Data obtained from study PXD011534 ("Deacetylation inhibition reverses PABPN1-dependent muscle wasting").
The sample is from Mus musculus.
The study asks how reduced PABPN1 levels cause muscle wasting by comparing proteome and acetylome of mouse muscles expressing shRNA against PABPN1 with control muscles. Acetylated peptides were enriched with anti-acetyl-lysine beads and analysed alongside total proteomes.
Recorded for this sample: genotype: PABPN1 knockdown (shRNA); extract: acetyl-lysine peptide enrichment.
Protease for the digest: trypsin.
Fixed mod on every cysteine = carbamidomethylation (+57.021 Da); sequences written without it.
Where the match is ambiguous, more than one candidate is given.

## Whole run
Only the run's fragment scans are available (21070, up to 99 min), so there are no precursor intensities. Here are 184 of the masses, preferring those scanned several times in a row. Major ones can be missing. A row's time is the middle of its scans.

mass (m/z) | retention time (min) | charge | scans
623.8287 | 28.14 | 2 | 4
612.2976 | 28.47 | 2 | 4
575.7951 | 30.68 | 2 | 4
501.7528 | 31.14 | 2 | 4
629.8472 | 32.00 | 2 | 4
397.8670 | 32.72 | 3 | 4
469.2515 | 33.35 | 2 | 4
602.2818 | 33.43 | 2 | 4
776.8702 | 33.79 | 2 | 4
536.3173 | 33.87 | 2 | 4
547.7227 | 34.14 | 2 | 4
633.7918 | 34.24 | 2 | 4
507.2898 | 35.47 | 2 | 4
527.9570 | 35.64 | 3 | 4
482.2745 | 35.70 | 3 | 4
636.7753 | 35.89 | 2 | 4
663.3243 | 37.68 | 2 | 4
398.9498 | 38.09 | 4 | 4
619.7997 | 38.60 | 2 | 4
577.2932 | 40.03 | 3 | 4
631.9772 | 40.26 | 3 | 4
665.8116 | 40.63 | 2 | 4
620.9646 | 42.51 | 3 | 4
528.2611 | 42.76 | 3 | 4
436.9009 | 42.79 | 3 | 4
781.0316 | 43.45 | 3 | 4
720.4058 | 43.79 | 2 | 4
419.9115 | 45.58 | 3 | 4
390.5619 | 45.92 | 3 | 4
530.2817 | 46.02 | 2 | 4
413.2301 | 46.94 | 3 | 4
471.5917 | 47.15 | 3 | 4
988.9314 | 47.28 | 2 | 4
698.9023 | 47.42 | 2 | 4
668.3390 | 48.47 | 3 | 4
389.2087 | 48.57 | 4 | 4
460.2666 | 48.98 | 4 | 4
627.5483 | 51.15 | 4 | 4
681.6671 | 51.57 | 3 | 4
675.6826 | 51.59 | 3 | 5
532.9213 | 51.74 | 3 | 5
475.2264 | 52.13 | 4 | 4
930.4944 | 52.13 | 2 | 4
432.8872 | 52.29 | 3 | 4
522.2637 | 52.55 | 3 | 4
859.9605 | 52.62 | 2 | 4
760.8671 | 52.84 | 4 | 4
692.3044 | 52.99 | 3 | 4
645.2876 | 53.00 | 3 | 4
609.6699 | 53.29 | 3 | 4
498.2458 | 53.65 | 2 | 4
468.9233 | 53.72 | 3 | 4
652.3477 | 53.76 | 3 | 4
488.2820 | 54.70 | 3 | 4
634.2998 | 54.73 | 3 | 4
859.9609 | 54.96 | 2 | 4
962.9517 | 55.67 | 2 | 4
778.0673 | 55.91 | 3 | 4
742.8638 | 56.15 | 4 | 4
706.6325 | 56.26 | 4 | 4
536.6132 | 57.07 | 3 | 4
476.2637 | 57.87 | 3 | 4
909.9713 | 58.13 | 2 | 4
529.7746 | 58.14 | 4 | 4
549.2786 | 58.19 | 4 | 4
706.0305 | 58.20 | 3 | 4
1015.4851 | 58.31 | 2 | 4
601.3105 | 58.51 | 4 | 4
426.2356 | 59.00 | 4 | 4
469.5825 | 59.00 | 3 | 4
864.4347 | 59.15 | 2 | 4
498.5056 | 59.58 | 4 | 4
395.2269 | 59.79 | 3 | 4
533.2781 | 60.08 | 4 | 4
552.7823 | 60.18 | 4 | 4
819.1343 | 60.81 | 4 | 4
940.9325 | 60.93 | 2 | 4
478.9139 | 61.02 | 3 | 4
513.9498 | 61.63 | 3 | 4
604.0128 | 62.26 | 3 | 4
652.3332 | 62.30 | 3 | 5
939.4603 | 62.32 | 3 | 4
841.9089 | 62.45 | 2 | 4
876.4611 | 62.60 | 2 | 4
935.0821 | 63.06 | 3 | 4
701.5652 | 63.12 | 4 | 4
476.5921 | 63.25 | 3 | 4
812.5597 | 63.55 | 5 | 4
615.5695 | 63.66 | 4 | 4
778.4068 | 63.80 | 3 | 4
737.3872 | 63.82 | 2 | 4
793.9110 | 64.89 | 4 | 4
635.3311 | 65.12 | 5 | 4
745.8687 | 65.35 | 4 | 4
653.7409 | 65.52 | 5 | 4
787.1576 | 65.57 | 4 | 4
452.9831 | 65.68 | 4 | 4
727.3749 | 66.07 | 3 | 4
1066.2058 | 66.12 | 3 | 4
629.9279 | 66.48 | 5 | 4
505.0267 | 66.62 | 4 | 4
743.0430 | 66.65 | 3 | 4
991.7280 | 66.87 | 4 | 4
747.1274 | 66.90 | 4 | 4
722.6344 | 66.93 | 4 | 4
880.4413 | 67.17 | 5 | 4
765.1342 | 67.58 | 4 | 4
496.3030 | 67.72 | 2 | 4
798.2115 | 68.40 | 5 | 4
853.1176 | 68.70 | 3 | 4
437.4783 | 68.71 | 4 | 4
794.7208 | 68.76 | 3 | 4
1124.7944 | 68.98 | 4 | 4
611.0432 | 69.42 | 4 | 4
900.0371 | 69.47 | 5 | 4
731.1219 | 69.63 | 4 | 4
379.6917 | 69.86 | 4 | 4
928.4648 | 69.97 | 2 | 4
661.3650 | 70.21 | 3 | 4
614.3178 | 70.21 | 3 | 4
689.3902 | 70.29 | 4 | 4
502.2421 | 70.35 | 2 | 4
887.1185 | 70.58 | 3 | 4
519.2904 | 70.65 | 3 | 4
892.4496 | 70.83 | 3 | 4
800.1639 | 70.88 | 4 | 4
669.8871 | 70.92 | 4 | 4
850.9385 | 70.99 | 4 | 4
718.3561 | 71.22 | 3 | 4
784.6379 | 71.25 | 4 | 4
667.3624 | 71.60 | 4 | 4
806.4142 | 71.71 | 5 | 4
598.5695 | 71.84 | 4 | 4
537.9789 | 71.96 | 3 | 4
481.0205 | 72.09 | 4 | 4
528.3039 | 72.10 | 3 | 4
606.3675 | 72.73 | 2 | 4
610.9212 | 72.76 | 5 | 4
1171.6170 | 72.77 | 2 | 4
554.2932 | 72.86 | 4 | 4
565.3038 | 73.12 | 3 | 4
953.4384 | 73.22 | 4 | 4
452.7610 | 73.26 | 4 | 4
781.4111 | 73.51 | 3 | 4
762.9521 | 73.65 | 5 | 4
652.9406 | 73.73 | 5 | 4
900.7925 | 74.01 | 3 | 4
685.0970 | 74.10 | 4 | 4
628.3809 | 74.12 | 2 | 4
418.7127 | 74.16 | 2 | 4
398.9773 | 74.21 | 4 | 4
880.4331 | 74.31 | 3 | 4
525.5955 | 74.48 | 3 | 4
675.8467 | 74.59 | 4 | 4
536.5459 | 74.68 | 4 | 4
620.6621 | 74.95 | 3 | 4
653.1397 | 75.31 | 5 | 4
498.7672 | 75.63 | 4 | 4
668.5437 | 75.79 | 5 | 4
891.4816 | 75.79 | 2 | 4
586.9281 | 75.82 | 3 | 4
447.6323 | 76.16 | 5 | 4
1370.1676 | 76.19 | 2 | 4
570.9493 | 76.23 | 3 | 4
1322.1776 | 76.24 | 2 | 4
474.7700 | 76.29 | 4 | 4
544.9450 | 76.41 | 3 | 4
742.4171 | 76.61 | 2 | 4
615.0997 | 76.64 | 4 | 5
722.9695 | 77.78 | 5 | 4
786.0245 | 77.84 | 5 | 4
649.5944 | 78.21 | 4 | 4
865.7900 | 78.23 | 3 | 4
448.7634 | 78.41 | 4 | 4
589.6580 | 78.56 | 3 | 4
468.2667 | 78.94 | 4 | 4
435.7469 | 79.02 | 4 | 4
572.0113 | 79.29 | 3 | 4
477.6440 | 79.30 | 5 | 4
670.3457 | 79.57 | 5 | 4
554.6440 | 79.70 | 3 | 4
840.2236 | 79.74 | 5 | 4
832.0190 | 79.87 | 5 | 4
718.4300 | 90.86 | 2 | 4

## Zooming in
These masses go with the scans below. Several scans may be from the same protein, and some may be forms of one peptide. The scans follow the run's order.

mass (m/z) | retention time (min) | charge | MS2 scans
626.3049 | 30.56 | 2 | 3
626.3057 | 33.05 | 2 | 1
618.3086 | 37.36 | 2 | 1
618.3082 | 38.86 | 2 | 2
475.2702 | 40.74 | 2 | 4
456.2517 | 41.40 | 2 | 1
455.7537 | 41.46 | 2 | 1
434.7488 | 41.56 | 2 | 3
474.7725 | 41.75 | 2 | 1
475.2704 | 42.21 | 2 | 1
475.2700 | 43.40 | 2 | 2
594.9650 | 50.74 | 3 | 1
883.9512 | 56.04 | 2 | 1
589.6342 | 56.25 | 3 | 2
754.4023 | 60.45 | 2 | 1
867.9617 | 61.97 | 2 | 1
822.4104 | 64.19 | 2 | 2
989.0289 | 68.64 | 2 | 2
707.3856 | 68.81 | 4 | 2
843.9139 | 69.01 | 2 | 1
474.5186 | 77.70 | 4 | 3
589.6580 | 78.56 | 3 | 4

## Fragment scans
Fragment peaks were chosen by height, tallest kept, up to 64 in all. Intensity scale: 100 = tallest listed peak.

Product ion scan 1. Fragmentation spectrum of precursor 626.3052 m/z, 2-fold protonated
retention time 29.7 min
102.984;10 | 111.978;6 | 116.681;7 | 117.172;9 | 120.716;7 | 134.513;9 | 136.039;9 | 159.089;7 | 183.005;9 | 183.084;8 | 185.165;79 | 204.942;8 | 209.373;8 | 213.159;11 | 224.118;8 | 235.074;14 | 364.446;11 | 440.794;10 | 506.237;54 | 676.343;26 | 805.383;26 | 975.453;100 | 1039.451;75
Call: VISM(+15.99)EK(+42.01)GGNMK [90%]
Source protein: Creatine kinase M-type (Ckm, P07310) (or a close relative)
Ion assignments: 506.237 -> y5, 676.343 -> y6, 805.383 -> y7, 1039.451 -> y9, 213.159 -> b2, 975.453 -> y9-CH4SO, 185.165 -> a2, 235.074 -> int(SM(+15.99))

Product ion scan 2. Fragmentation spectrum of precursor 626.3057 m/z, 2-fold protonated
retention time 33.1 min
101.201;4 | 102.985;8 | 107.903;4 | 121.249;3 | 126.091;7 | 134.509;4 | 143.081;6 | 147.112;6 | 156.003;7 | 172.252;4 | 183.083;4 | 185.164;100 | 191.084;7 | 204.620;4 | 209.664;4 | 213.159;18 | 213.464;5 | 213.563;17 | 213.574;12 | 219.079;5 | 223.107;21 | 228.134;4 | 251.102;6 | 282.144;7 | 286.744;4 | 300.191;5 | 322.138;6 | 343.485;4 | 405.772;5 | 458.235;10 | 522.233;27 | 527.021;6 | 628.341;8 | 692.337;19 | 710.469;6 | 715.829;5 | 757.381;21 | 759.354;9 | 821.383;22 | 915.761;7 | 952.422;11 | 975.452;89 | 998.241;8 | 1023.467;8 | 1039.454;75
Call: VISMEK(+42.01)GGNM(+15.99)K [99%]
Source protein: Creatine kinase M-type (Ckm, P07310) (or a close relative)
Ion assignments: 147.112 -> y1, 522.233 -> y5, 692.337 -> y6, 821.383 -> y7, 952.422 -> y8, 1039.454 -> y9, 213.159 -> b2, 300.191 -> b3, 458.235 -> y5-CH4SO, 628.341 -> y6-CH4SO, 757.381 -> y7-CH4SO, 975.452 -> y9-CH4SO, 185.164 -> a2, 191.084 -> int(SM-CO), 219.079 -> int(SM), 228.134 -> int(K(+42.01)G), 126.091 -> K(ac)-NH3 immonium

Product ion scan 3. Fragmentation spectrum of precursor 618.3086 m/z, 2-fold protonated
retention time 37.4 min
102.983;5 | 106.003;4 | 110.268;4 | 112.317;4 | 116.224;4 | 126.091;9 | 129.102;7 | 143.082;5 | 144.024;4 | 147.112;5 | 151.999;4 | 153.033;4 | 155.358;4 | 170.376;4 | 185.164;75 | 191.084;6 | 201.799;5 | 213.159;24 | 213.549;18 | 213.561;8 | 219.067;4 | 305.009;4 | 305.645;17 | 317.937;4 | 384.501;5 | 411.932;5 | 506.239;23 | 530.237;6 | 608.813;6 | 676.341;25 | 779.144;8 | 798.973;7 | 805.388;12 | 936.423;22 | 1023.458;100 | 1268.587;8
Relative to scan 1, the neutral mass is about 15.99 Da lighter. The peaks in common include that scan's b2, y5, y6 and y7. Moved by the same mass: scan 1's y9 to 1023.458.
Call: VISMEK(+42.01)GGNMK [99%]
Source protein: Creatine kinase M-type (Ckm, P07310) (or a close relative)
Ion assignments: 147.112 -> y1, 506.239 -> y5, 676.341 -> y6, 805.388 -> y7, 936.423 -> y8, 1023.458 -> y9, 213.159 -> b2, 129.102 -> y1-H2O, 185.164 -> a2, 126.091 -> K(ac)-NH3 immonium

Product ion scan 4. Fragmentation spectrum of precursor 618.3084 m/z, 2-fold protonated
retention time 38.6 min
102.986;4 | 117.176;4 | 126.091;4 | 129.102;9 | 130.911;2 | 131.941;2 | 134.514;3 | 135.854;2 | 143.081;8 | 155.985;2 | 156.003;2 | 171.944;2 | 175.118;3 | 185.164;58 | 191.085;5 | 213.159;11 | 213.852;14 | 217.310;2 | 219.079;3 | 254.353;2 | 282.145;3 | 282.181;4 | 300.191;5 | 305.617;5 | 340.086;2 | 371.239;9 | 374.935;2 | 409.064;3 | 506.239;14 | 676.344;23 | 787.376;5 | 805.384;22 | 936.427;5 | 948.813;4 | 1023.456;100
The same precursor as scan 3. Shared peaks include that scan's b2, y5, y6, y7, y8 and y9.
Call: VISMEK(+42.01)GGNMK [99%]
Source protein: Creatine kinase M-type (Ckm, P07310) (or a close relative)
Ion assignments: 506.239 -> y5, 676.344 -> y6, 805.384 -> y7, 936.427 -> y8, 1023.456 -> y9, 213.159 -> b2, 300.191 -> b3, 129.102 -> y1-H2O, 787.376 -> y7-H2O, 282.181 -> b3-H2O, 185.164 -> a2, 191.085 -> int(SM-CO), 219.079 -> int(SM), 126.091 -> K(ac)-NH3 immonium

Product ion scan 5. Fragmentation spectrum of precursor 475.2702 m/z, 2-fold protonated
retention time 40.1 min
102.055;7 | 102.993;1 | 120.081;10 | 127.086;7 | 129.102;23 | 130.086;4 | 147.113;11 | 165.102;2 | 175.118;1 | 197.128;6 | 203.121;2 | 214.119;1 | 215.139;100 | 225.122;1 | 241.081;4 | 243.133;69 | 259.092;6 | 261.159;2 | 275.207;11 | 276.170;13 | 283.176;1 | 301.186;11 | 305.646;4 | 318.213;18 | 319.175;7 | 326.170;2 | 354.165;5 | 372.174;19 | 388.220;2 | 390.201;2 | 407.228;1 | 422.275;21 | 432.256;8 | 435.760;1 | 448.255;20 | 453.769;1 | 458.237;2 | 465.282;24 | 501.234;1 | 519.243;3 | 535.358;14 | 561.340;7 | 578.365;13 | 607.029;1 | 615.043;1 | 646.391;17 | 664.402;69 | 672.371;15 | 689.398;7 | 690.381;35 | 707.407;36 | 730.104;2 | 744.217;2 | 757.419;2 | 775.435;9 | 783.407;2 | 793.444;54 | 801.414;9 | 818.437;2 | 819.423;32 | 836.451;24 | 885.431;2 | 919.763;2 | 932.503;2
Call: IEEIFK(+43.01)K [90%]
Source protein: Creatine kinase M-type (Ckm, P07310)
Ion assignments: 147.113 -> y1, 318.213 -> y2, 465.282 -> y3, 578.365 -> y4, 707.407 -> y5, 836.451 -> y6, 243.133 -> b2, 372.174 -> b3, 129.102 -> y1-H2O, 130.086 -> y1-NH3, 301.186 -> y2-NH3, 448.255 -> y3-NH3, 561.340 -> y4-NH3, 689.398 -> y5-H2O, 690.381 -> y5-NH3, 818.437 -> y6-H2O, 819.423 -> y6-NH3, 225.122 -> b2-H2O, 354.165 -> b3-H2O, 215.139 -> a2, 241.081 -> int(EE-H2O), 259.092 -> int(EE), 261.159 -> int(IF), 319.175 -> int(FK(+43.01)), 390.201 -> int(EIF), 519.243 -> int(EEIF), 102.055 -> E immonium, 120.081 -> F immonium

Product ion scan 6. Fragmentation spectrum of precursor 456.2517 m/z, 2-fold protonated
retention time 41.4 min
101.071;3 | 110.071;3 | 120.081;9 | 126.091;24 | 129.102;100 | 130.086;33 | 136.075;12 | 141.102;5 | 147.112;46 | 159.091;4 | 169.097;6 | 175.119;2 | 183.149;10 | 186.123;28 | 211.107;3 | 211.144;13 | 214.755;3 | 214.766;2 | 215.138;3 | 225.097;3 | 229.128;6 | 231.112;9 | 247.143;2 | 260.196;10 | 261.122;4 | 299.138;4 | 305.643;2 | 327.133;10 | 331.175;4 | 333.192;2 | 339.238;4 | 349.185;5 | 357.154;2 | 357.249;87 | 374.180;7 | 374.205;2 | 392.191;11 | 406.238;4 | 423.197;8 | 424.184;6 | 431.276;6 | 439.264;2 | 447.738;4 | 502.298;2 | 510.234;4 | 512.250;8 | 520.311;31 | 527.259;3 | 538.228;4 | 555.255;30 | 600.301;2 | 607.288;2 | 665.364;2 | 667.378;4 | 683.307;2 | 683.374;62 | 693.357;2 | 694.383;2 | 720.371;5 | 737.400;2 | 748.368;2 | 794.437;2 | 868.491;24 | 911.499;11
Call: (+43.01)-GKYYPLK [85%]
Source protein: Creatine kinase M-type (Ckm, P07310)
Ion assignments: 147.112 -> y1, 260.196 -> y2, 357.249 -> y3, 520.311 -> y4, 683.374 -> y5, 406.238 -> y6++, 229.128 -> b2, 392.191 -> b3, 555.255 -> b4, 129.102 -> y1-H2O, 130.086 -> y1-NH3, 339.238 -> y3-H2O, 502.298 -> y4-H2O, 794.437 -> y6-NH3, 374.180 -> b3-H2O, 538.228 -> b4-NH3, 748.368 -> b6-NH3, 527.259 -> a4, 447.738 -> prec-NH3++, 911.499 -> prec, 183.149 -> int(PL-CO), 211.144 -> int(PL), 261.122 -> int(YP), 299.138 -> int(YY-CO), 327.133 -> int(YY), 374.205 -> int(YPL), 424.184 -> int(YYP), 136.075 -> Y immonium

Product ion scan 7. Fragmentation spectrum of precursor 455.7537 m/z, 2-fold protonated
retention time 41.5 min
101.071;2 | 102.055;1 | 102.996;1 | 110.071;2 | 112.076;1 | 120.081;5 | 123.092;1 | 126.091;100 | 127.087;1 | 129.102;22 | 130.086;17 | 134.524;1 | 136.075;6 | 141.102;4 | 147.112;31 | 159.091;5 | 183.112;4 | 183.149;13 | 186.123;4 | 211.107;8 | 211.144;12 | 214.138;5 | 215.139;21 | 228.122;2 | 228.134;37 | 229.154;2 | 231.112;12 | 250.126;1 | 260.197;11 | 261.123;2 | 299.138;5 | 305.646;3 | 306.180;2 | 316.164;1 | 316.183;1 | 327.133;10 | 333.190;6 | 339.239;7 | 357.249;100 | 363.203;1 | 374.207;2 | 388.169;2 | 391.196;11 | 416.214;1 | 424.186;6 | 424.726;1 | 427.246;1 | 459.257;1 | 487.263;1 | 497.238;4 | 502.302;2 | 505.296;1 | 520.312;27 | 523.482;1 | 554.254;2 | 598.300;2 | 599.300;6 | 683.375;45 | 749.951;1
Compared with scan 6, the neutral mass is about 1.00 Da lighter. Shared peaks include that scan's y1, y2, y3, y4 and y5. Moved by the same mass: that scan's b2 to 228.134, b3 to 391.196, b4 to 554.254.
Call: GK(+42.01)YYPLK [99%]
Source protein: Creatine kinase M-type (Ckm, P07310)
Ion assignments: 147.112 -> y1, 260.197 -> y2, 357.249 -> y3, 520.312 -> y4, 683.375 -> y5, 427.246 -> y6++, 228.134 -> b2, 391.196 -> b3, 554.254 -> b4, 129.102 -> y1-H2O, 130.086 -> y1-NH3, 339.239 -> y3-H2O, 502.302 -> y4-H2O, 211.107 -> b2-NH3, 363.203 -> a3, 183.149 -> int(PL-CO), 211.144 -> int(PL), 261.123 -> int(YP), 299.138 -> int(YY-CO), 327.133 -> int(YY), 374.207 -> int(YPL), 424.186 -> int(YYP), 497.238 -> int(K(+42.01)YY), 126.091 -> K(ac)-NH3 immonium, 136.075 -> Y immonium

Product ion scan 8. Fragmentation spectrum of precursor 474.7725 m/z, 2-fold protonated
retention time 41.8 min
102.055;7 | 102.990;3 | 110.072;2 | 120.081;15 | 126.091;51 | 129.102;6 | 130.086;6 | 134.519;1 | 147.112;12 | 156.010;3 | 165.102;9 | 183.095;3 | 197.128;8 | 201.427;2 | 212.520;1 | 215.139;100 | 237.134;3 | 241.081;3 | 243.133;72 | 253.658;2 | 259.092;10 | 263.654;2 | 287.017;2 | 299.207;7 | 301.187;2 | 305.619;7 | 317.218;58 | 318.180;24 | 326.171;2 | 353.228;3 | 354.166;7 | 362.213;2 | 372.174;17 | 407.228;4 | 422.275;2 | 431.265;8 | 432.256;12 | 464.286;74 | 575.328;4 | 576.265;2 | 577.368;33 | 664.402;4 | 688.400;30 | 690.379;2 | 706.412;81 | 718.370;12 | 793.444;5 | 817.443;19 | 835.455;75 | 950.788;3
Against scan 5, this peptide measures about 1.00 Da lighter. Recurring here: scan 5's b2, b3 and y1. Moved by the same mass: that scan's y2 to 317.218, y3 to 464.286, y4 to 577.368, y5 to 706.412, y6 to 835.455.
Call: IEEIFK(+42.01)K [99%]
Source protein: Creatine kinase M-type (Ckm, P07310)
Ion assignments: 147.112 -> y1, 317.218 -> y2, 464.286 -> y3, 577.368 -> y4, 706.412 -> y5, 835.455 -> y6, 243.133 -> b2, 372.174 -> b3, 129.102 -> y1-H2O, 130.086 -> y1-NH3, 299.207 -> y2-H2O, 688.400 -> y5-H2O, 817.443 -> y6-H2O, 354.166 -> b3-H2O, 215.139 -> a2, 241.081 -> int(EE-H2O), 259.092 -> int(EE), 318.180 -> int(FK(+42.01)), 431.265 -> int(IFK(+42.01)), 102.055 -> E immonium, 120.081 -> F immonium, 126.091 -> K(ac)-NH3 immonium

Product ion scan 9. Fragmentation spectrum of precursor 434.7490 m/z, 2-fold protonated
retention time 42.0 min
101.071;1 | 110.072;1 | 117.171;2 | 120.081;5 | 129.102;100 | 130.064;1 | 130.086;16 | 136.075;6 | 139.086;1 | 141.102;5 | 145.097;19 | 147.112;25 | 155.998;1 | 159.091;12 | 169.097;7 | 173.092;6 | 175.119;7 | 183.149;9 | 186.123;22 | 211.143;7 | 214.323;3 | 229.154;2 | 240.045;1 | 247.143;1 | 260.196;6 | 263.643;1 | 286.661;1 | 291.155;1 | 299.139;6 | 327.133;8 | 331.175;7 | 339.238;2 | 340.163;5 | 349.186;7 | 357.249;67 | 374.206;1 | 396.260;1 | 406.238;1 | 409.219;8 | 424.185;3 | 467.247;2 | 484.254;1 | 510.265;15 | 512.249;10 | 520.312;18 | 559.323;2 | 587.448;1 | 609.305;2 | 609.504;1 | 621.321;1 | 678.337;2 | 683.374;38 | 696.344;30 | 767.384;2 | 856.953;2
Relative to scan 7, the neutral mass is about 42.01 Da lighter. Shared peaks include scan 7's y1, y2, y3, y4 and y5. Moved by the same mass, divided by the ion's charge: that scan's b2 to 186.123, b3 to 349.186, b4 to 512.249, y6++ to 406.238.
Call: GKYYPLK [99%]
Source protein: Creatine kinase M-type (Ckm, P07310)
Ion assignments: 147.112 -> y1, 260.196 -> y2, 357.249 -> y3, 520.312 -> y4, 683.374 -> y5, 406.238 -> y6++, 186.123 -> b2, 349.186 -> b3, 512.249 -> b4, 609.305 -> b5, 129.102 -> y1-H2O, 130.086 -> y1-NH3, 339.238 -> y3-H2O, 169.097 -> b2-NH3, 331.175 -> b3-H2O, 484.254 -> a4, 183.149 -> int(PL-CO), 211.143 -> int(PL), 299.139 -> int(YY-CO), 327.133 -> int(YY), 374.206 -> int(YPL), 424.185 -> int(YYP), 136.075 -> Y immonium

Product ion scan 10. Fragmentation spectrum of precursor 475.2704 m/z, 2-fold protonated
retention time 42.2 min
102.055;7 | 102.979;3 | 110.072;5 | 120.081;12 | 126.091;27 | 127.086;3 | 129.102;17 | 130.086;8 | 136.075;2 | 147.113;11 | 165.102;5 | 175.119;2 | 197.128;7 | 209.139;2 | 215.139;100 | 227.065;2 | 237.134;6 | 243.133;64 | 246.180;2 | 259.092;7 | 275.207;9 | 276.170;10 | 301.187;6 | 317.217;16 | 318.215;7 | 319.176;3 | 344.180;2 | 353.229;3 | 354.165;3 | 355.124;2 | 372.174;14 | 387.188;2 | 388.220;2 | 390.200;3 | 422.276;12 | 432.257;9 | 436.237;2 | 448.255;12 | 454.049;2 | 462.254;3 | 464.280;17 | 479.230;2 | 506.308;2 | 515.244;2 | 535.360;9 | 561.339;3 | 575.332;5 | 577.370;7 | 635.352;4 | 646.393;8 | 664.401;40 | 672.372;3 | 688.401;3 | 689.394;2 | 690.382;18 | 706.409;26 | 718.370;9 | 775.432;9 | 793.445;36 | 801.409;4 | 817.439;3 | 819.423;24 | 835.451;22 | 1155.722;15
Call: IEEIFK(+42.01)K picked at isotope +1 [90%]
Source protein: Creatine kinase M-type (Ckm, P07310)
Ion assignments: 147.113 -> y1, 317.217 -> y2, 464.280 -> y3, 577.370 -> y4, 706.409 -> y5, 835.451 -> y6, 243.133 -> b2, 372.174 -> b3, 129.102 -> y1-H2O, 130.086 -> y1-NH3, 688.401 -> y5-H2O, 689.394 -> y5-NH3, 817.439 -> y6-H2O, 354.165 -> b3-H2O, 215.139 -> a2, 344.180 -> a3, 259.092 -> int(EE), 390.200 -> int(EIF), 102.055 -> E immonium, 120.081 -> F immonium, 126.091 -> K(ac)-NH3 immonium

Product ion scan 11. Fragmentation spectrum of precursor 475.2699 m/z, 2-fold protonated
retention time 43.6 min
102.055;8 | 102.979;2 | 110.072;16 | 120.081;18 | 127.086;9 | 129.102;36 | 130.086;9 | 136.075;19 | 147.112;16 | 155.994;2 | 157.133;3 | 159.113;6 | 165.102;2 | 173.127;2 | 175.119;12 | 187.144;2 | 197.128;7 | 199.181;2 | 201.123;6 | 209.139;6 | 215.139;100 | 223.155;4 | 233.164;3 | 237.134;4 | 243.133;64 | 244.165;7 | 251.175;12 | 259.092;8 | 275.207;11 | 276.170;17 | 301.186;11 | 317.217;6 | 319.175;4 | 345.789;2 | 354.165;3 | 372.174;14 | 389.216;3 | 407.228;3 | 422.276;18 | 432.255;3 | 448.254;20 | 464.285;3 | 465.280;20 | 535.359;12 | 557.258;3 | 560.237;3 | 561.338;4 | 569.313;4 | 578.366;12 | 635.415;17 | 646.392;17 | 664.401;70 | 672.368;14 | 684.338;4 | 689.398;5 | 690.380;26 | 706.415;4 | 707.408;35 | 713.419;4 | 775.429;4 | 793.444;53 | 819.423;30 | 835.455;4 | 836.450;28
The same precursor as scan 5, but 4 min later. Shared peaks include scan 5's b2, b3, y1, y3, y4, y5 and y6.
Call: IEEIFK(+43.01)K [75%]
Source protein: Creatine kinase M-type (Ckm, P07310), if the peptide is right
Ion assignments: 147.112 -> y1, 465.280 -> y3, 578.366 -> y4, 707.408 -> y5, 836.450 -> y6, 243.133 -> b2, 372.174 -> b3, 129.102 -> y1-H2O, 130.086 -> y1-NH3, 301.186 -> y2-NH3, 448.254 -> y3-NH3, 561.338 -> y4-NH3, 689.398 -> y5-H2O, 690.380 -> y5-NH3, 819.423 -> y6-NH3, 354.165 -> b3-H2O, 215.139 -> a2, 259.092 -> int(EE), 319.175 -> int(FK(+43.01)), 102.055 -> E immonium, 120.081 -> F immonium

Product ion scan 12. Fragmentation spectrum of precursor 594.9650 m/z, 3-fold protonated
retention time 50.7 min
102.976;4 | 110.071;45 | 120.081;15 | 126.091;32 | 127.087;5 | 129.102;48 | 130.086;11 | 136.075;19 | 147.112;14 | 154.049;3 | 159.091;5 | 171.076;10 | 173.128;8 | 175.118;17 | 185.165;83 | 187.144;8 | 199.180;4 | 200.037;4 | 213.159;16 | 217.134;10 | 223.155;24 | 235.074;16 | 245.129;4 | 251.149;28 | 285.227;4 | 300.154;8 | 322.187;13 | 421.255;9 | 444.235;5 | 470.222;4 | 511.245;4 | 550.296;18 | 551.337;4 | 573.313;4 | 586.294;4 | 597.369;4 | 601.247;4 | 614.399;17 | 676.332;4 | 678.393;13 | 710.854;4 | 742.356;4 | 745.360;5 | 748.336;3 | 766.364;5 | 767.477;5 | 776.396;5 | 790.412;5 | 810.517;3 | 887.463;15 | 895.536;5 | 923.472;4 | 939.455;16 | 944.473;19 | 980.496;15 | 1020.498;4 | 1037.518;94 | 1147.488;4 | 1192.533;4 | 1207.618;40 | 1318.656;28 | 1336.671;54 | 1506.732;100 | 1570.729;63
Compared with scan 2, this peptide measures about 531.28 Da heavier. The peaks in common include scan 2's b2. Moved by the same mass: that scan's y1 to 678.393 (y5 here), y9 to 1570.729 (y13 here).
Call: VISM(+15.99)EK(+42.01)GGNMKEVFR [99%]
Source protein: Creatine kinase M-type (Ckm, P07310)
Ion assignments: 175.118 -> y1, 322.187 -> y2, 421.255 -> y3, 550.296 -> y4, 678.393 -> y5, 923.472 -> y7, 980.496 -> y8, 1037.518 -> y9, 1207.618 -> y10, 1336.671 -> y11, 742.356 -> y12++, 1570.729 -> y13, 213.159 -> b2, 1020.498 -> y9-NH3, 1318.656 -> y11-H2O, 1506.732 -> y13-CH4SO, 185.165 -> a2, 235.074 -> int(SM(+15.99)), 300.154 -> int(EK(+42.01)), 120.081 -> F immonium, 126.091 -> K(ac)-NH3 immonium

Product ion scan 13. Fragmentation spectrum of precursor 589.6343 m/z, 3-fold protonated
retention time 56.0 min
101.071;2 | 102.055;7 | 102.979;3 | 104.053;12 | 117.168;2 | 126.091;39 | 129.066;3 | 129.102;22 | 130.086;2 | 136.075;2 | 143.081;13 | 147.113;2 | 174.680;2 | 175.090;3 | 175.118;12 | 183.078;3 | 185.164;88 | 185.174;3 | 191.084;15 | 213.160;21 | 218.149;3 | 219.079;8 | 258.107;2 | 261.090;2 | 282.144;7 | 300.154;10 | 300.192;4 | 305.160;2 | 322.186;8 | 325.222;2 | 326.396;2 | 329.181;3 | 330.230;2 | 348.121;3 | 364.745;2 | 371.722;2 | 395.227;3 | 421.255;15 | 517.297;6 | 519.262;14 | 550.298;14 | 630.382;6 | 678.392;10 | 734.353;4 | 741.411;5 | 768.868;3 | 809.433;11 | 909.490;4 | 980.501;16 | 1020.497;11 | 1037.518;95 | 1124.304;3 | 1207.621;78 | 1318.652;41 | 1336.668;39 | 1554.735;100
Relative to scan 12, the neutral mass is about 15.99 Da lighter. Shared peaks include scan 12's y2, y3, y4, y5, y8, y9, y10 and y11. Moved by the same mass, divided by the ion's charge: that scan's y12++ to 734.353, y13 to 1554.735.
Call: VISMEK(+42.01)GGNMKEVFR [99%]
Source protein: Creatine kinase M-type (Ckm, P07310)
Ion assignments: 175.118 -> y1, 322.186 -> y2, 421.255 -> y3, 550.298 -> y4, 678.392 -> y5, 809.433 -> y6, 980.501 -> y8, 1037.518 -> y9, 519.262 -> y9++, 1207.621 -> y10, 1336.668 -> y11, 734.353 -> y12++, 1554.735 -> y13, 213.160 -> b2, 300.192 -> b3, 305.160 -> y2-NH3, 1020.497 -> y9-NH3, 1318.652 -> y11-H2O, 768.868 -> y13-H2O++, 185.164 -> a2, 191.084 -> int(SM-CO), 219.079 -> int(SM), 261.090 -> int(ME), 282.144 -> int(EK(+42.01)-H2O), 300.154 -> int(EK(+42.01)), 348.121 -> int(SME), 102.055 -> E immonium, 104.053 -> M immonium, 126.091 -> K(ac)-NH3 immonium

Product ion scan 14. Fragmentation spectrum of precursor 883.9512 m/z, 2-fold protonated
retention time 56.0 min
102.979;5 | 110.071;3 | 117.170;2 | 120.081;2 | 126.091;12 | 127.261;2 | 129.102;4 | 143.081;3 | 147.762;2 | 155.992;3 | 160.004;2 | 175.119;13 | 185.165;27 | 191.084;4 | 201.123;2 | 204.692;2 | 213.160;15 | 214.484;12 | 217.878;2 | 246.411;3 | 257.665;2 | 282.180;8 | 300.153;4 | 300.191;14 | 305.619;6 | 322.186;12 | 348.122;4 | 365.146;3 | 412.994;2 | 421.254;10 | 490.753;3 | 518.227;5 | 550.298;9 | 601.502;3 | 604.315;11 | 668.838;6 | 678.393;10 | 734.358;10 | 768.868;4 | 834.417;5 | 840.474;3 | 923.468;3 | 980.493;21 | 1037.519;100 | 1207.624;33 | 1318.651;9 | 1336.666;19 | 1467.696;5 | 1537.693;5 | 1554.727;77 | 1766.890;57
The same neutral mass as scan 13, at another charge and at about the same time. Recurring here: that scan's y4, y5, y8, y9, y10, y11, y12++ and y13.
Call: VISMEK(+42.01)GGNMKEVFR [99%]
Source protein: Creatine kinase M-type (Ckm, P07310)
Ion assignments: 175.119 -> y1, 322.186 -> y2, 421.254 -> y3, 550.298 -> y4, 678.393 -> y5, 923.468 -> y7, 980.493 -> y8, 490.753 -> y8++, 1037.519 -> y9, 1207.624 -> y10, 604.315 -> y10++, 1336.666 -> y11, 668.838 -> y11++, 1467.696 -> y12, 734.358 -> y12++, 1554.727 -> y13, 834.417 -> y14++, 213.160 -> b2, 300.191 -> b3, 1318.651 -> y11-H2O, 768.868 -> y13-H2O++, 282.180 -> b3-H2O, 185.165 -> a2, 1766.890 -> prec, 201.123 -> int(IS), 300.153 -> int(EK(+42.01)), 348.122 -> int(SME), 518.227 -> int(SMEK(+42.01)), 120.081 -> F immonium, 126.091 -> K(ac)-NH3 immonium

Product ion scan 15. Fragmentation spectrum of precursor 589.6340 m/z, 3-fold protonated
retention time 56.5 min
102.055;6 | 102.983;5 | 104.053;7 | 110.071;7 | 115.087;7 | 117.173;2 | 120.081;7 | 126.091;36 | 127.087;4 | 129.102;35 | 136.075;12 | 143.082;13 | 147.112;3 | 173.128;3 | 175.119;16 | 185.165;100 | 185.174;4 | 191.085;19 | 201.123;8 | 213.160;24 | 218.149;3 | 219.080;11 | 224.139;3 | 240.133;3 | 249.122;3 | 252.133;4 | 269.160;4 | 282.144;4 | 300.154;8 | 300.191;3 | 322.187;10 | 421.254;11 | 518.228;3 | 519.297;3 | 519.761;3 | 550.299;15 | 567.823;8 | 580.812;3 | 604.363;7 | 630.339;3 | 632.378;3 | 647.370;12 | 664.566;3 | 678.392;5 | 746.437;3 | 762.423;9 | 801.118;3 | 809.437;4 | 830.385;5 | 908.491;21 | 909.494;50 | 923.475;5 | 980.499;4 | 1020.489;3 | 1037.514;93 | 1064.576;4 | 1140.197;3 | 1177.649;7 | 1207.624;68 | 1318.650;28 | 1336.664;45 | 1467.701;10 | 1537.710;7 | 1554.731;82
Same precursor as scan 13 and at about the same time. Shared peaks include that scan's y4, y5, y6, y8, y9, y10, y11 and y13.
Call: VISMEK(+42.01)GGNMKEVFR [99%]
Source protein: Creatine kinase M-type (Ckm, P07310)
Ion assignments: 175.119 -> y1, 322.187 -> y2, 421.254 -> y3, 550.299 -> y4, 678.392 -> y5, 809.437 -> y6, 923.475 -> y7, 980.499 -> y8, 1037.514 -> y9, 1207.624 -> y10, 1336.664 -> y11, 1467.701 -> y12, 1554.731 -> y13, 213.160 -> b2, 300.191 -> b3, 1020.489 -> y9-NH3, 1318.650 -> y11-H2O, 1537.710 -> y13-NH3, 185.165 -> a2, 173.128 -> int(IS-CO), 191.085 -> int(SM-CO), 201.123 -> int(IS), 219.080 -> int(SM), 282.144 -> int(EK(+42.01)-H2O), 300.154 -> int(EK(+42.01)), 518.228 -> int(SMEK(+42.01)), 102.055 -> E immonium, 104.053 -> M immonium, 120.081 -> F immonium, 126.091 -> K(ac)-NH3 immonium

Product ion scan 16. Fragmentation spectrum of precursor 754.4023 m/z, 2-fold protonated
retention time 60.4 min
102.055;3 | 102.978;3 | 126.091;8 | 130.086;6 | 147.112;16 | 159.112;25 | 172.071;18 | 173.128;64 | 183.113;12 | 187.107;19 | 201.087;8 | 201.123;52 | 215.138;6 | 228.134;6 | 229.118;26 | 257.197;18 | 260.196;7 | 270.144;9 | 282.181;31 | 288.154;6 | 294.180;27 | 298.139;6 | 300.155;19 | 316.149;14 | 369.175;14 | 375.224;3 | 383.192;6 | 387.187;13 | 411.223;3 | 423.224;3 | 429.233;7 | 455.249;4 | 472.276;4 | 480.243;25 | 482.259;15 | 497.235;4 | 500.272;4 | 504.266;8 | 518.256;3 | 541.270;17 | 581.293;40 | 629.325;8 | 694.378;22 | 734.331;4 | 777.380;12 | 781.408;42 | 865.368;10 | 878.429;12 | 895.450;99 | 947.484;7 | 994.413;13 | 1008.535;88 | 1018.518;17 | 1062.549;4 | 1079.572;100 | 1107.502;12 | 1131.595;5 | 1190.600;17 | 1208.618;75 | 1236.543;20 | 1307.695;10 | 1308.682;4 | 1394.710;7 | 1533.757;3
Call: LSVEALNSLTGEFK [99%]
Source protein: Creatine kinase M-type (Ckm, P07310)
Ion assignments: 147.112 -> y1, 294.180 -> y2, 423.224 -> y3, 480.243 -> y4, 581.293 -> y5, 694.378 -> y6, 781.408 -> y7, 895.450 -> y8, 1008.535 -> y9, 1079.572 -> y10, 1208.618 -> y11, 1307.695 -> y12, 1394.710 -> y13, 201.123 -> b2, 429.233 -> b4, 500.272 -> b5, 130.086 -> y1-NH3, 878.429 -> y8-NH3, 1062.549 -> y10-NH3, 1190.600 -> y11-H2O, 183.113 -> b2-H2O, 282.181 -> b3-H2O, 411.223 -> b4-H2O, 482.259 -> b5-H2O, 173.128 -> a2, 472.276 -> a5, 159.112 -> int(SV-CO), 187.107 -> int(SV), 201.087 -> int(EA), 215.138 -> int(LT), 228.134 -> int(LN), 229.118 -> int(VE), 298.139 -> int(SVE-H2O), 300.155 -> int(VEA), 316.149 -> int(SVE), 387.187 -> int(SVEA), 102.055 -> E immonium

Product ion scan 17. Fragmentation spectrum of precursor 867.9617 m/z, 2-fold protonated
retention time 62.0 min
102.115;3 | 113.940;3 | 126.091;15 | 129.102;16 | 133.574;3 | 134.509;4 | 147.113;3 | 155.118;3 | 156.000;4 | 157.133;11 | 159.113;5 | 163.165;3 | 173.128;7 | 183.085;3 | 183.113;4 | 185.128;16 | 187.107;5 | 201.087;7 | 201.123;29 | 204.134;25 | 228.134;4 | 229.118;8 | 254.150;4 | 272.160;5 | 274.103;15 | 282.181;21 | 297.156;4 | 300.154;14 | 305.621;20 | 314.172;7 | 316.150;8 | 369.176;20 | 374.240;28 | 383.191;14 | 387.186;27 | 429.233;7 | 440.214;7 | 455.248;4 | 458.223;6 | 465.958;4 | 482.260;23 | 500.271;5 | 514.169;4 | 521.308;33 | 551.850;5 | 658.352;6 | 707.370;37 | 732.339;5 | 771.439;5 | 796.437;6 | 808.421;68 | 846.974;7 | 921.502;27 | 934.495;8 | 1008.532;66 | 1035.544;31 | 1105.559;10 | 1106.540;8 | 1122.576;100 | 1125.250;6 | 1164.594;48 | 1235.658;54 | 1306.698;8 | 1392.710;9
Against scan 16, this peptide measures about 227.12 Da heavier. Recurring here: that scan's b2, b4, b5 and y1. Shifted by that mass: that scan's y2 to 521.308 (y4 here), y4 to 707.370 (y6 here), y5 to 808.421 (y7 here), y6 to 921.502 (y8 here), y7 to 1008.532 (y9 here).
Call: LSVEALNSLTGEFK(+42.01)GK [99%]
Source protein: Creatine kinase M-type (Ckm, P07310)
Ion assignments: 147.113 -> y1, 204.134 -> y2, 374.240 -> y3, 521.308 -> y4, 707.370 -> y6, 808.421 -> y7, 921.502 -> y8, 1008.532 -> y9, 1122.576 -> y10, 1235.658 -> y11, 1306.698 -> y12, 201.123 -> b2, 429.233 -> b4, 500.271 -> b5, 129.102 -> y1-H2O, 187.107 -> y2-NH3, 1105.559 -> y10-NH3, 183.113 -> b2-H2O, 282.181 -> b3-H2O, 482.260 -> b5-H2O, 173.128 -> a2, 157.133 -> int(AL-CO), 185.128 -> int(AL), 201.087 -> int(EA), 228.134 -> int(LN), 229.118 -> int(VE), 254.150 -> int(LTG-H2O), 272.160 -> int(LTG), 300.154 -> int(VEA), 314.172 -> int(EAL), 316.150 -> int(SVE), 387.186 -> int(SVEA), 126.091 -> K(ac)-NH3 immonium

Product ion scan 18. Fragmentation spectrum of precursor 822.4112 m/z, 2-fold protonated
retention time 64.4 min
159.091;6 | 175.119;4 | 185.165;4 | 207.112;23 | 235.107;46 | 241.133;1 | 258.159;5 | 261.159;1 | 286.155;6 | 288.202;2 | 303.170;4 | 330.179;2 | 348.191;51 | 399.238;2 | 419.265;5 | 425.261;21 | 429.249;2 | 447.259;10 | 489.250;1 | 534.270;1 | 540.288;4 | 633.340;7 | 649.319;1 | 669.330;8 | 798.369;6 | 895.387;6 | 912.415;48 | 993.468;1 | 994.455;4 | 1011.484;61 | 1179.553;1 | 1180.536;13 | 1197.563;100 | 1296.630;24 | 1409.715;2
Call: SFLVWVNEEDHLR [99%]
Source protein: Creatine kinase M-type (Ckm, P07310)
Ion assignments: 175.119 -> y1, 288.202 -> y2, 425.261 -> y3, 540.288 -> y4, 669.330 -> y5, 798.369 -> y6, 912.415 -> y7, 1011.484 -> y8, 1197.563 -> y9, 1296.630 -> y10, 1409.715 -> y11, 235.107 -> b2, 348.191 -> b3, 447.259 -> b4, 633.340 -> b5, 895.387 -> y7-NH3, 993.468 -> y8-H2O, 994.455 -> y8-NH3, 1179.553 -> y9-H2O, 1180.536 -> y9-NH3, 330.179 -> b3-H2O, 429.249 -> b4-H2O, 207.112 -> a2, 419.265 -> a4, 258.159 -> int(VW-CO), 261.159 -> int(FL), 286.155 -> int(VW), 399.238 -> int(LVW), 159.091 -> W immonium

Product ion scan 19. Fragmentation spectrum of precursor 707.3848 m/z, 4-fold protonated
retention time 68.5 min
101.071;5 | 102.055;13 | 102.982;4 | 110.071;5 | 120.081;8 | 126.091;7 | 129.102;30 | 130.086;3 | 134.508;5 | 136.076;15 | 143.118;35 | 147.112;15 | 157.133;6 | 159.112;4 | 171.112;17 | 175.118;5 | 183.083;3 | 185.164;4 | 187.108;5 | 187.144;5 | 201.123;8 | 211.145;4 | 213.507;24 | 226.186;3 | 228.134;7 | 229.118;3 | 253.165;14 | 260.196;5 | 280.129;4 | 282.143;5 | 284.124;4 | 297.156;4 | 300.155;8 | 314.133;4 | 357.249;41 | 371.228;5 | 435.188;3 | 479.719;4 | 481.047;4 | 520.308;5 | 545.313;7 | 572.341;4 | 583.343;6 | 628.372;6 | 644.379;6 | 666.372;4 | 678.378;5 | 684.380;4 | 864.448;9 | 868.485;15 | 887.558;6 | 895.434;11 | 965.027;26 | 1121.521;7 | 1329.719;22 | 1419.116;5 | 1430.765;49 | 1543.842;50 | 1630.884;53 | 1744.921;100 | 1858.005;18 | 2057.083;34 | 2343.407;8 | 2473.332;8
Relative to scan 7, this peptide measures about 1916.02 Da heavier. Shared peaks include that scan's y1, y2, y3 and y4.
Call: AVEK(+42.01)LSVEALNSLTGEFKGKYYPLK [99%]
Source protein: Creatine kinase M-type (Ckm, P07310)
Ion assignments: 147.112 -> y1, 260.196 -> y2, 357.249 -> y3, 520.308 -> y4, 868.485 -> y7, 1329.719 -> y11, 1430.765 -> y12, 1543.842 -> y13, 1630.884 -> y14, 1744.921 -> y15, 1858.005 -> y16, 965.027 -> y17++, 171.112 -> b2, 300.155 -> b3, 583.343 -> b5, 129.102 -> y1-H2O, 130.086 -> y1-NH3, 864.448 -> y15-NH3++, 282.143 -> b3-H2O, 143.118 -> a2, 159.112 -> int(SV-CO), 187.108 -> int(SV), 201.123 -> int(LS), 211.145 -> int(PL), 228.134 -> int(LN), 229.118 -> int(VE), 371.228 -> int(K(+42.01)LS), 435.188 -> int(TGEF), 102.055 -> E immonium, 120.081 -> F immonium, 126.091 -> K(ac)-NH3 immonium, 136.076 -> Y immonium

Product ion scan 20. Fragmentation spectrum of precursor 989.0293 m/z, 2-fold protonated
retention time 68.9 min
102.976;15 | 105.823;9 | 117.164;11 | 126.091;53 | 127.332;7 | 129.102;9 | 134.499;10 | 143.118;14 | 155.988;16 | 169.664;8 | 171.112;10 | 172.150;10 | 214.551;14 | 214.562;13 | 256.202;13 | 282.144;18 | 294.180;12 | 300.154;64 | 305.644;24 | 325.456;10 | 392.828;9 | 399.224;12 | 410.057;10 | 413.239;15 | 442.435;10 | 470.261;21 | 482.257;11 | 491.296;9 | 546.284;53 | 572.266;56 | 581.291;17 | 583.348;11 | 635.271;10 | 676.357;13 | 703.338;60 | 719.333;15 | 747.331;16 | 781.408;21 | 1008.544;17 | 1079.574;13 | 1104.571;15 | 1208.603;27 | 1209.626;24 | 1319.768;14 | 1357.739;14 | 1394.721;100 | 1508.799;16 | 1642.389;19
Against scan 19, the neutral mass is about 849.47 Da lighter. The peaks in common include that scan's b2, b3 and b5. Shifted by that mass: scan 19's y12 to 581.291 (y5 here), y14 to 781.408 (y7 here), y16 to 1008.544 (y9 here).
Call: AVEK(+42.01)LSVEALNSLTGEFK [99%]
Source protein: Creatine kinase M-type (Ckm, P07310)
Ion assignments: 294.180 -> y2, 581.291 -> y5, 781.408 -> y7, 1008.544 -> y9, 1079.574 -> y10, 1208.603 -> y11, 1394.721 -> y13, 171.112 -> b2, 300.154 -> b3, 470.261 -> b4, 583.348 -> b5, 129.102 -> y1-H2O, 676.357 -> y6-H2O, 282.144 -> b3-H2O, 143.118 -> a2, 399.224 -> int(VEK(+42.01)), 413.239 -> int(EK(+42.01)L), 126.091 -> K(ac)-NH3 immonium

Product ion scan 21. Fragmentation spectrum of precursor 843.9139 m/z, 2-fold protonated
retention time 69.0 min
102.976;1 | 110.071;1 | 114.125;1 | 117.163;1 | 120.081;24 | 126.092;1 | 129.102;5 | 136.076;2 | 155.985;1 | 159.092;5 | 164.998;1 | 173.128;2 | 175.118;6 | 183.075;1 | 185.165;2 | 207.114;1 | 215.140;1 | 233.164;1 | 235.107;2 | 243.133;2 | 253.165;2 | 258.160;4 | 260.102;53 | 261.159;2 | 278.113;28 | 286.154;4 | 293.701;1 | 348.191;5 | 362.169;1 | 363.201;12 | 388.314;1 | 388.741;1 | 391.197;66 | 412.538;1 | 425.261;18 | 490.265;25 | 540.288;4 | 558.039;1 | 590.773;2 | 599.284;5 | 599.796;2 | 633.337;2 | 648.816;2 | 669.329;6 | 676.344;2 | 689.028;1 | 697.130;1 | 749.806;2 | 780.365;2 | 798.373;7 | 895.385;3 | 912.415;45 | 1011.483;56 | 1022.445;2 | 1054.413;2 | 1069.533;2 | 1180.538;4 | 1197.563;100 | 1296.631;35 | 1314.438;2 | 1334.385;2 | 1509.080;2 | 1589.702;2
Against scan 18, this peptide measures about 43.01 Da heavier. Recurring here: scan 18's y3, y4, y5, y6, y7, y8, y9 and y10. Moved by the same mass: that scan's b2 to 278.113, b3 to 391.197, b4 to 490.265, b5 to 676.344.
Call: (+43.01)-SFLVWVNEEDHLR [90%]
Source protein: Creatine kinase M-type (Ckm, P07310)
Ion assignments: 175.118 -> y1, 425.261 -> y3, 540.288 -> y4, 669.329 -> y5, 798.373 -> y6, 912.415 -> y7, 1011.483 -> y8, 1197.563 -> y9, 599.284 -> y9++, 1296.631 -> y10, 648.816 -> y10++, 278.113 -> b2, 391.197 -> b3, 490.265 -> b4, 676.344 -> b5, 780.365 -> y6-H2O, 895.385 -> y7-NH3, 1180.538 -> y9-NH3, 590.773 -> y9-NH3++, 260.102 -> b2-H2O, 363.201 -> a3, 233.164 -> int(FL-CO), 258.160 -> int(VW-CO), 261.159 -> int(FL), 286.154 -> int(VW), 110.071 -> H immonium, 120.081 -> F immonium, 159.092 -> W immonium

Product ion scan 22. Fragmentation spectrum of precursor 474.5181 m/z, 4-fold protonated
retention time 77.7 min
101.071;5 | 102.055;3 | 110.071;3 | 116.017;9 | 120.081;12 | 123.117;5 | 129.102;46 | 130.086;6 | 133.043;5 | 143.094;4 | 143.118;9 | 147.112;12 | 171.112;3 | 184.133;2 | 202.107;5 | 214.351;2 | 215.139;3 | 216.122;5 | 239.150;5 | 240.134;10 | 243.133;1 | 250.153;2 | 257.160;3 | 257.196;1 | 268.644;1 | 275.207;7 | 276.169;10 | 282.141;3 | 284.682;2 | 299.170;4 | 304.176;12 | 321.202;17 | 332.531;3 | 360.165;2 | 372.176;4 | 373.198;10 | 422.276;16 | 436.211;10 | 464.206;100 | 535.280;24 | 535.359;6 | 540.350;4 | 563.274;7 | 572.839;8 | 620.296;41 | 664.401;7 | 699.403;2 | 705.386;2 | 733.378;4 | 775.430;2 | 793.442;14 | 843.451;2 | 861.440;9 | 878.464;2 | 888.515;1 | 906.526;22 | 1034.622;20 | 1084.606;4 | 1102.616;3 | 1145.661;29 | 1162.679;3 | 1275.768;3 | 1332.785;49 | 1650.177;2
Call: RFCVGLQKIEEIFKK [99%]
Source protein: Creatine kinase M-type (Ckm, P07310)
Ion assignments: 147.112 -> y1, 275.207 -> y2, 422.276 -> y3, 535.359 -> y4, 664.401 -> y5, 793.442 -> y6, 906.526 -> y7, 1034.622 -> y8, 1162.679 -> y9, 1275.768 -> y10, 1332.785 -> y11, 304.176 -> b2, 464.206 -> b3, 563.274 -> b4, 282.141 -> b4++, 620.296 -> b5, 733.378 -> b6, 861.440 -> b7, 1102.616 -> b9, 129.102 -> y1-H2O, 130.086 -> y1-NH3, 257.196 -> y2-H2O, 775.430 -> y6-H2O, 888.515 -> y7-H2O, 1145.661 -> y9-NH3, 572.839 -> y9-H2O++, 1084.606 -> b9-H2O, 436.211 -> a3, 535.280 -> a4, 705.386 -> a6, 143.118 -> int(GL-CO), 171.112 -> int(GL), 215.139 -> int(IE-CO), 243.133 -> int(IE), 257.160 -> int(QK), 276.169 -> int(FK), 299.170 -> int(GLQ), 372.176 -> int(IEE), 101.071 -> Q immonium, 102.055 -> E immonium, 120.081 -> F immonium, 133.043 -> C(cam) immonium

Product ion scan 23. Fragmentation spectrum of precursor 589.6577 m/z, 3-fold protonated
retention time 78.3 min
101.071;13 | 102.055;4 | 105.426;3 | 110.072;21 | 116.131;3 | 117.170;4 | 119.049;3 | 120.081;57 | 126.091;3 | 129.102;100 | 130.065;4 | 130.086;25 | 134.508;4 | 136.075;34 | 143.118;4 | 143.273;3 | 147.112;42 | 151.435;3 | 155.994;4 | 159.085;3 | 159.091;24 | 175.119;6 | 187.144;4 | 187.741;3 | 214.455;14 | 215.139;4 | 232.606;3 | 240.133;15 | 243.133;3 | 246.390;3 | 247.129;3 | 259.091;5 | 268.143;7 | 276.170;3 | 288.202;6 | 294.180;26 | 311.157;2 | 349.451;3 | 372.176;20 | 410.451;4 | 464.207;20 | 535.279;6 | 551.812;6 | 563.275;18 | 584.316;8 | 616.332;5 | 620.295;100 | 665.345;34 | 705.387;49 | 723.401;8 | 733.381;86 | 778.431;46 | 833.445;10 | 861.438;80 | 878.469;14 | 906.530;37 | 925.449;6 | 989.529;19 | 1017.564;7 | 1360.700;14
Compared with scan 22, the neutral mass is about 128.09 Da lighter. The peaks in common include scan 22's b3, b4, b5, b6, b7 and y1. Shifted by that mass: that scan's y3 to 294.180 (y2 here), y6 to 665.345 (y5 here), y7 to 778.431 (y6 here), y8 to 906.530 (y7 here).
Call: RFCVGLQKIEEIFK [99%]
Source protein: Creatine kinase M-type (Ckm, P07310)
Ion assignments: 147.112 -> y1, 294.180 -> y2, 665.345 -> y5, 778.431 -> y6, 906.530 -> y7, 464.207 -> b3, 232.606 -> b3++, 563.275 -> b4, 620.295 -> b5, 733.381 -> b6, 861.438 -> b7, 989.529 -> b8, 551.812 -> b9++, 616.332 -> b10++, 1360.700 -> b11, 129.102 -> y1-H2O, 130.086 -> y1-NH3, 276.170 -> y2-H2O, 1017.564 -> y8-NH3, 535.279 -> a4, 705.387 -> a6, 833.445 -> a7, 215.139 -> int(IE-CO), 243.133 -> int(IE), 259.091 -> int(EE), 372.176 -> int(IEE), 101.071 -> Q immonium, 102.055 -> E immonium, 120.081 -> F immonium

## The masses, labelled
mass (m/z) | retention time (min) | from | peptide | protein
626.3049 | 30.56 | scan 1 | VISM(+15.99)EK(+42.01)GGNMK | Ckm (or a close relative)
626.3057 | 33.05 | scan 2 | VISMEK(+42.01)GGNM(+15.99)K | Ckm (or a close relative)
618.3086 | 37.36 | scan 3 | VISMEK(+42.01)GGNMK | Ckm (or a close relative)
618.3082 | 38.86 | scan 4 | VISMEK(+42.01)GGNMK | Ckm (or a close relative)
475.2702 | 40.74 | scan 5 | IEEIFK(+43.01)K | Ckm
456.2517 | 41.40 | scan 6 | (+43.01)-GKYYPLK | Ckm
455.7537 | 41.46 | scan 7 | GK(+42.01)YYPLK | Ckm
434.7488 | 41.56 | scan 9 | GKYYPLK | Ckm
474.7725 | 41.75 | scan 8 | IEEIFK(+42.01)K | Ckm
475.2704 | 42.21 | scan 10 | IEEIFK(+42.01)K picked at isotope +1 | Ckm
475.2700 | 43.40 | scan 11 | IEEIFK(+43.01)K (uncertain) | Ckm, if the peptide is right
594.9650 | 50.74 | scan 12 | VISM(+15.99)EK(+42.01)GGNMKEVFR | Ckm
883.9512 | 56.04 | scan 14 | VISMEK(+42.01)GGNMKEVFR | Ckm
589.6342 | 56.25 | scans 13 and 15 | VISMEK(+42.01)GGNMKEVFR | Ckm
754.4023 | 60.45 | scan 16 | LSVEALNSLTGEFK | Ckm
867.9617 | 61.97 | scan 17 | LSVEALNSLTGEFK(+42.01)GK | Ckm
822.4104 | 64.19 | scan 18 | SFLVWVNEEDHLR | Ckm
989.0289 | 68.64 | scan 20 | AVEK(+42.01)LSVEALNSLTGEFK | Ckm
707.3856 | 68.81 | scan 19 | AVEK(+42.01)LSVEALNSLTGEFKGKYYPLK | Ckm
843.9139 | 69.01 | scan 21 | (+43.01)-SFLVWVNEEDHLR | Ckm
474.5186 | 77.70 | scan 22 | RFCVGLQKIEEIFKK | Ckm
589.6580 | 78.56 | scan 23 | RFCVGLQKIEEIFK | Ckm

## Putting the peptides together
- Scans 1, 2, 3, 4, 5, 6, 7, 8, 9, 10, 12, 13, 14, 15, 16, 17, 18, 19, 20, 21, 22 and 23: 11 peptides of Creatine kinase M-type (Ckm, P07310). These scans cover residues 153-177 and 224-266 of its 381 residues. 1 of the peptides could also come from a close relative. Scan 11 may belong here too.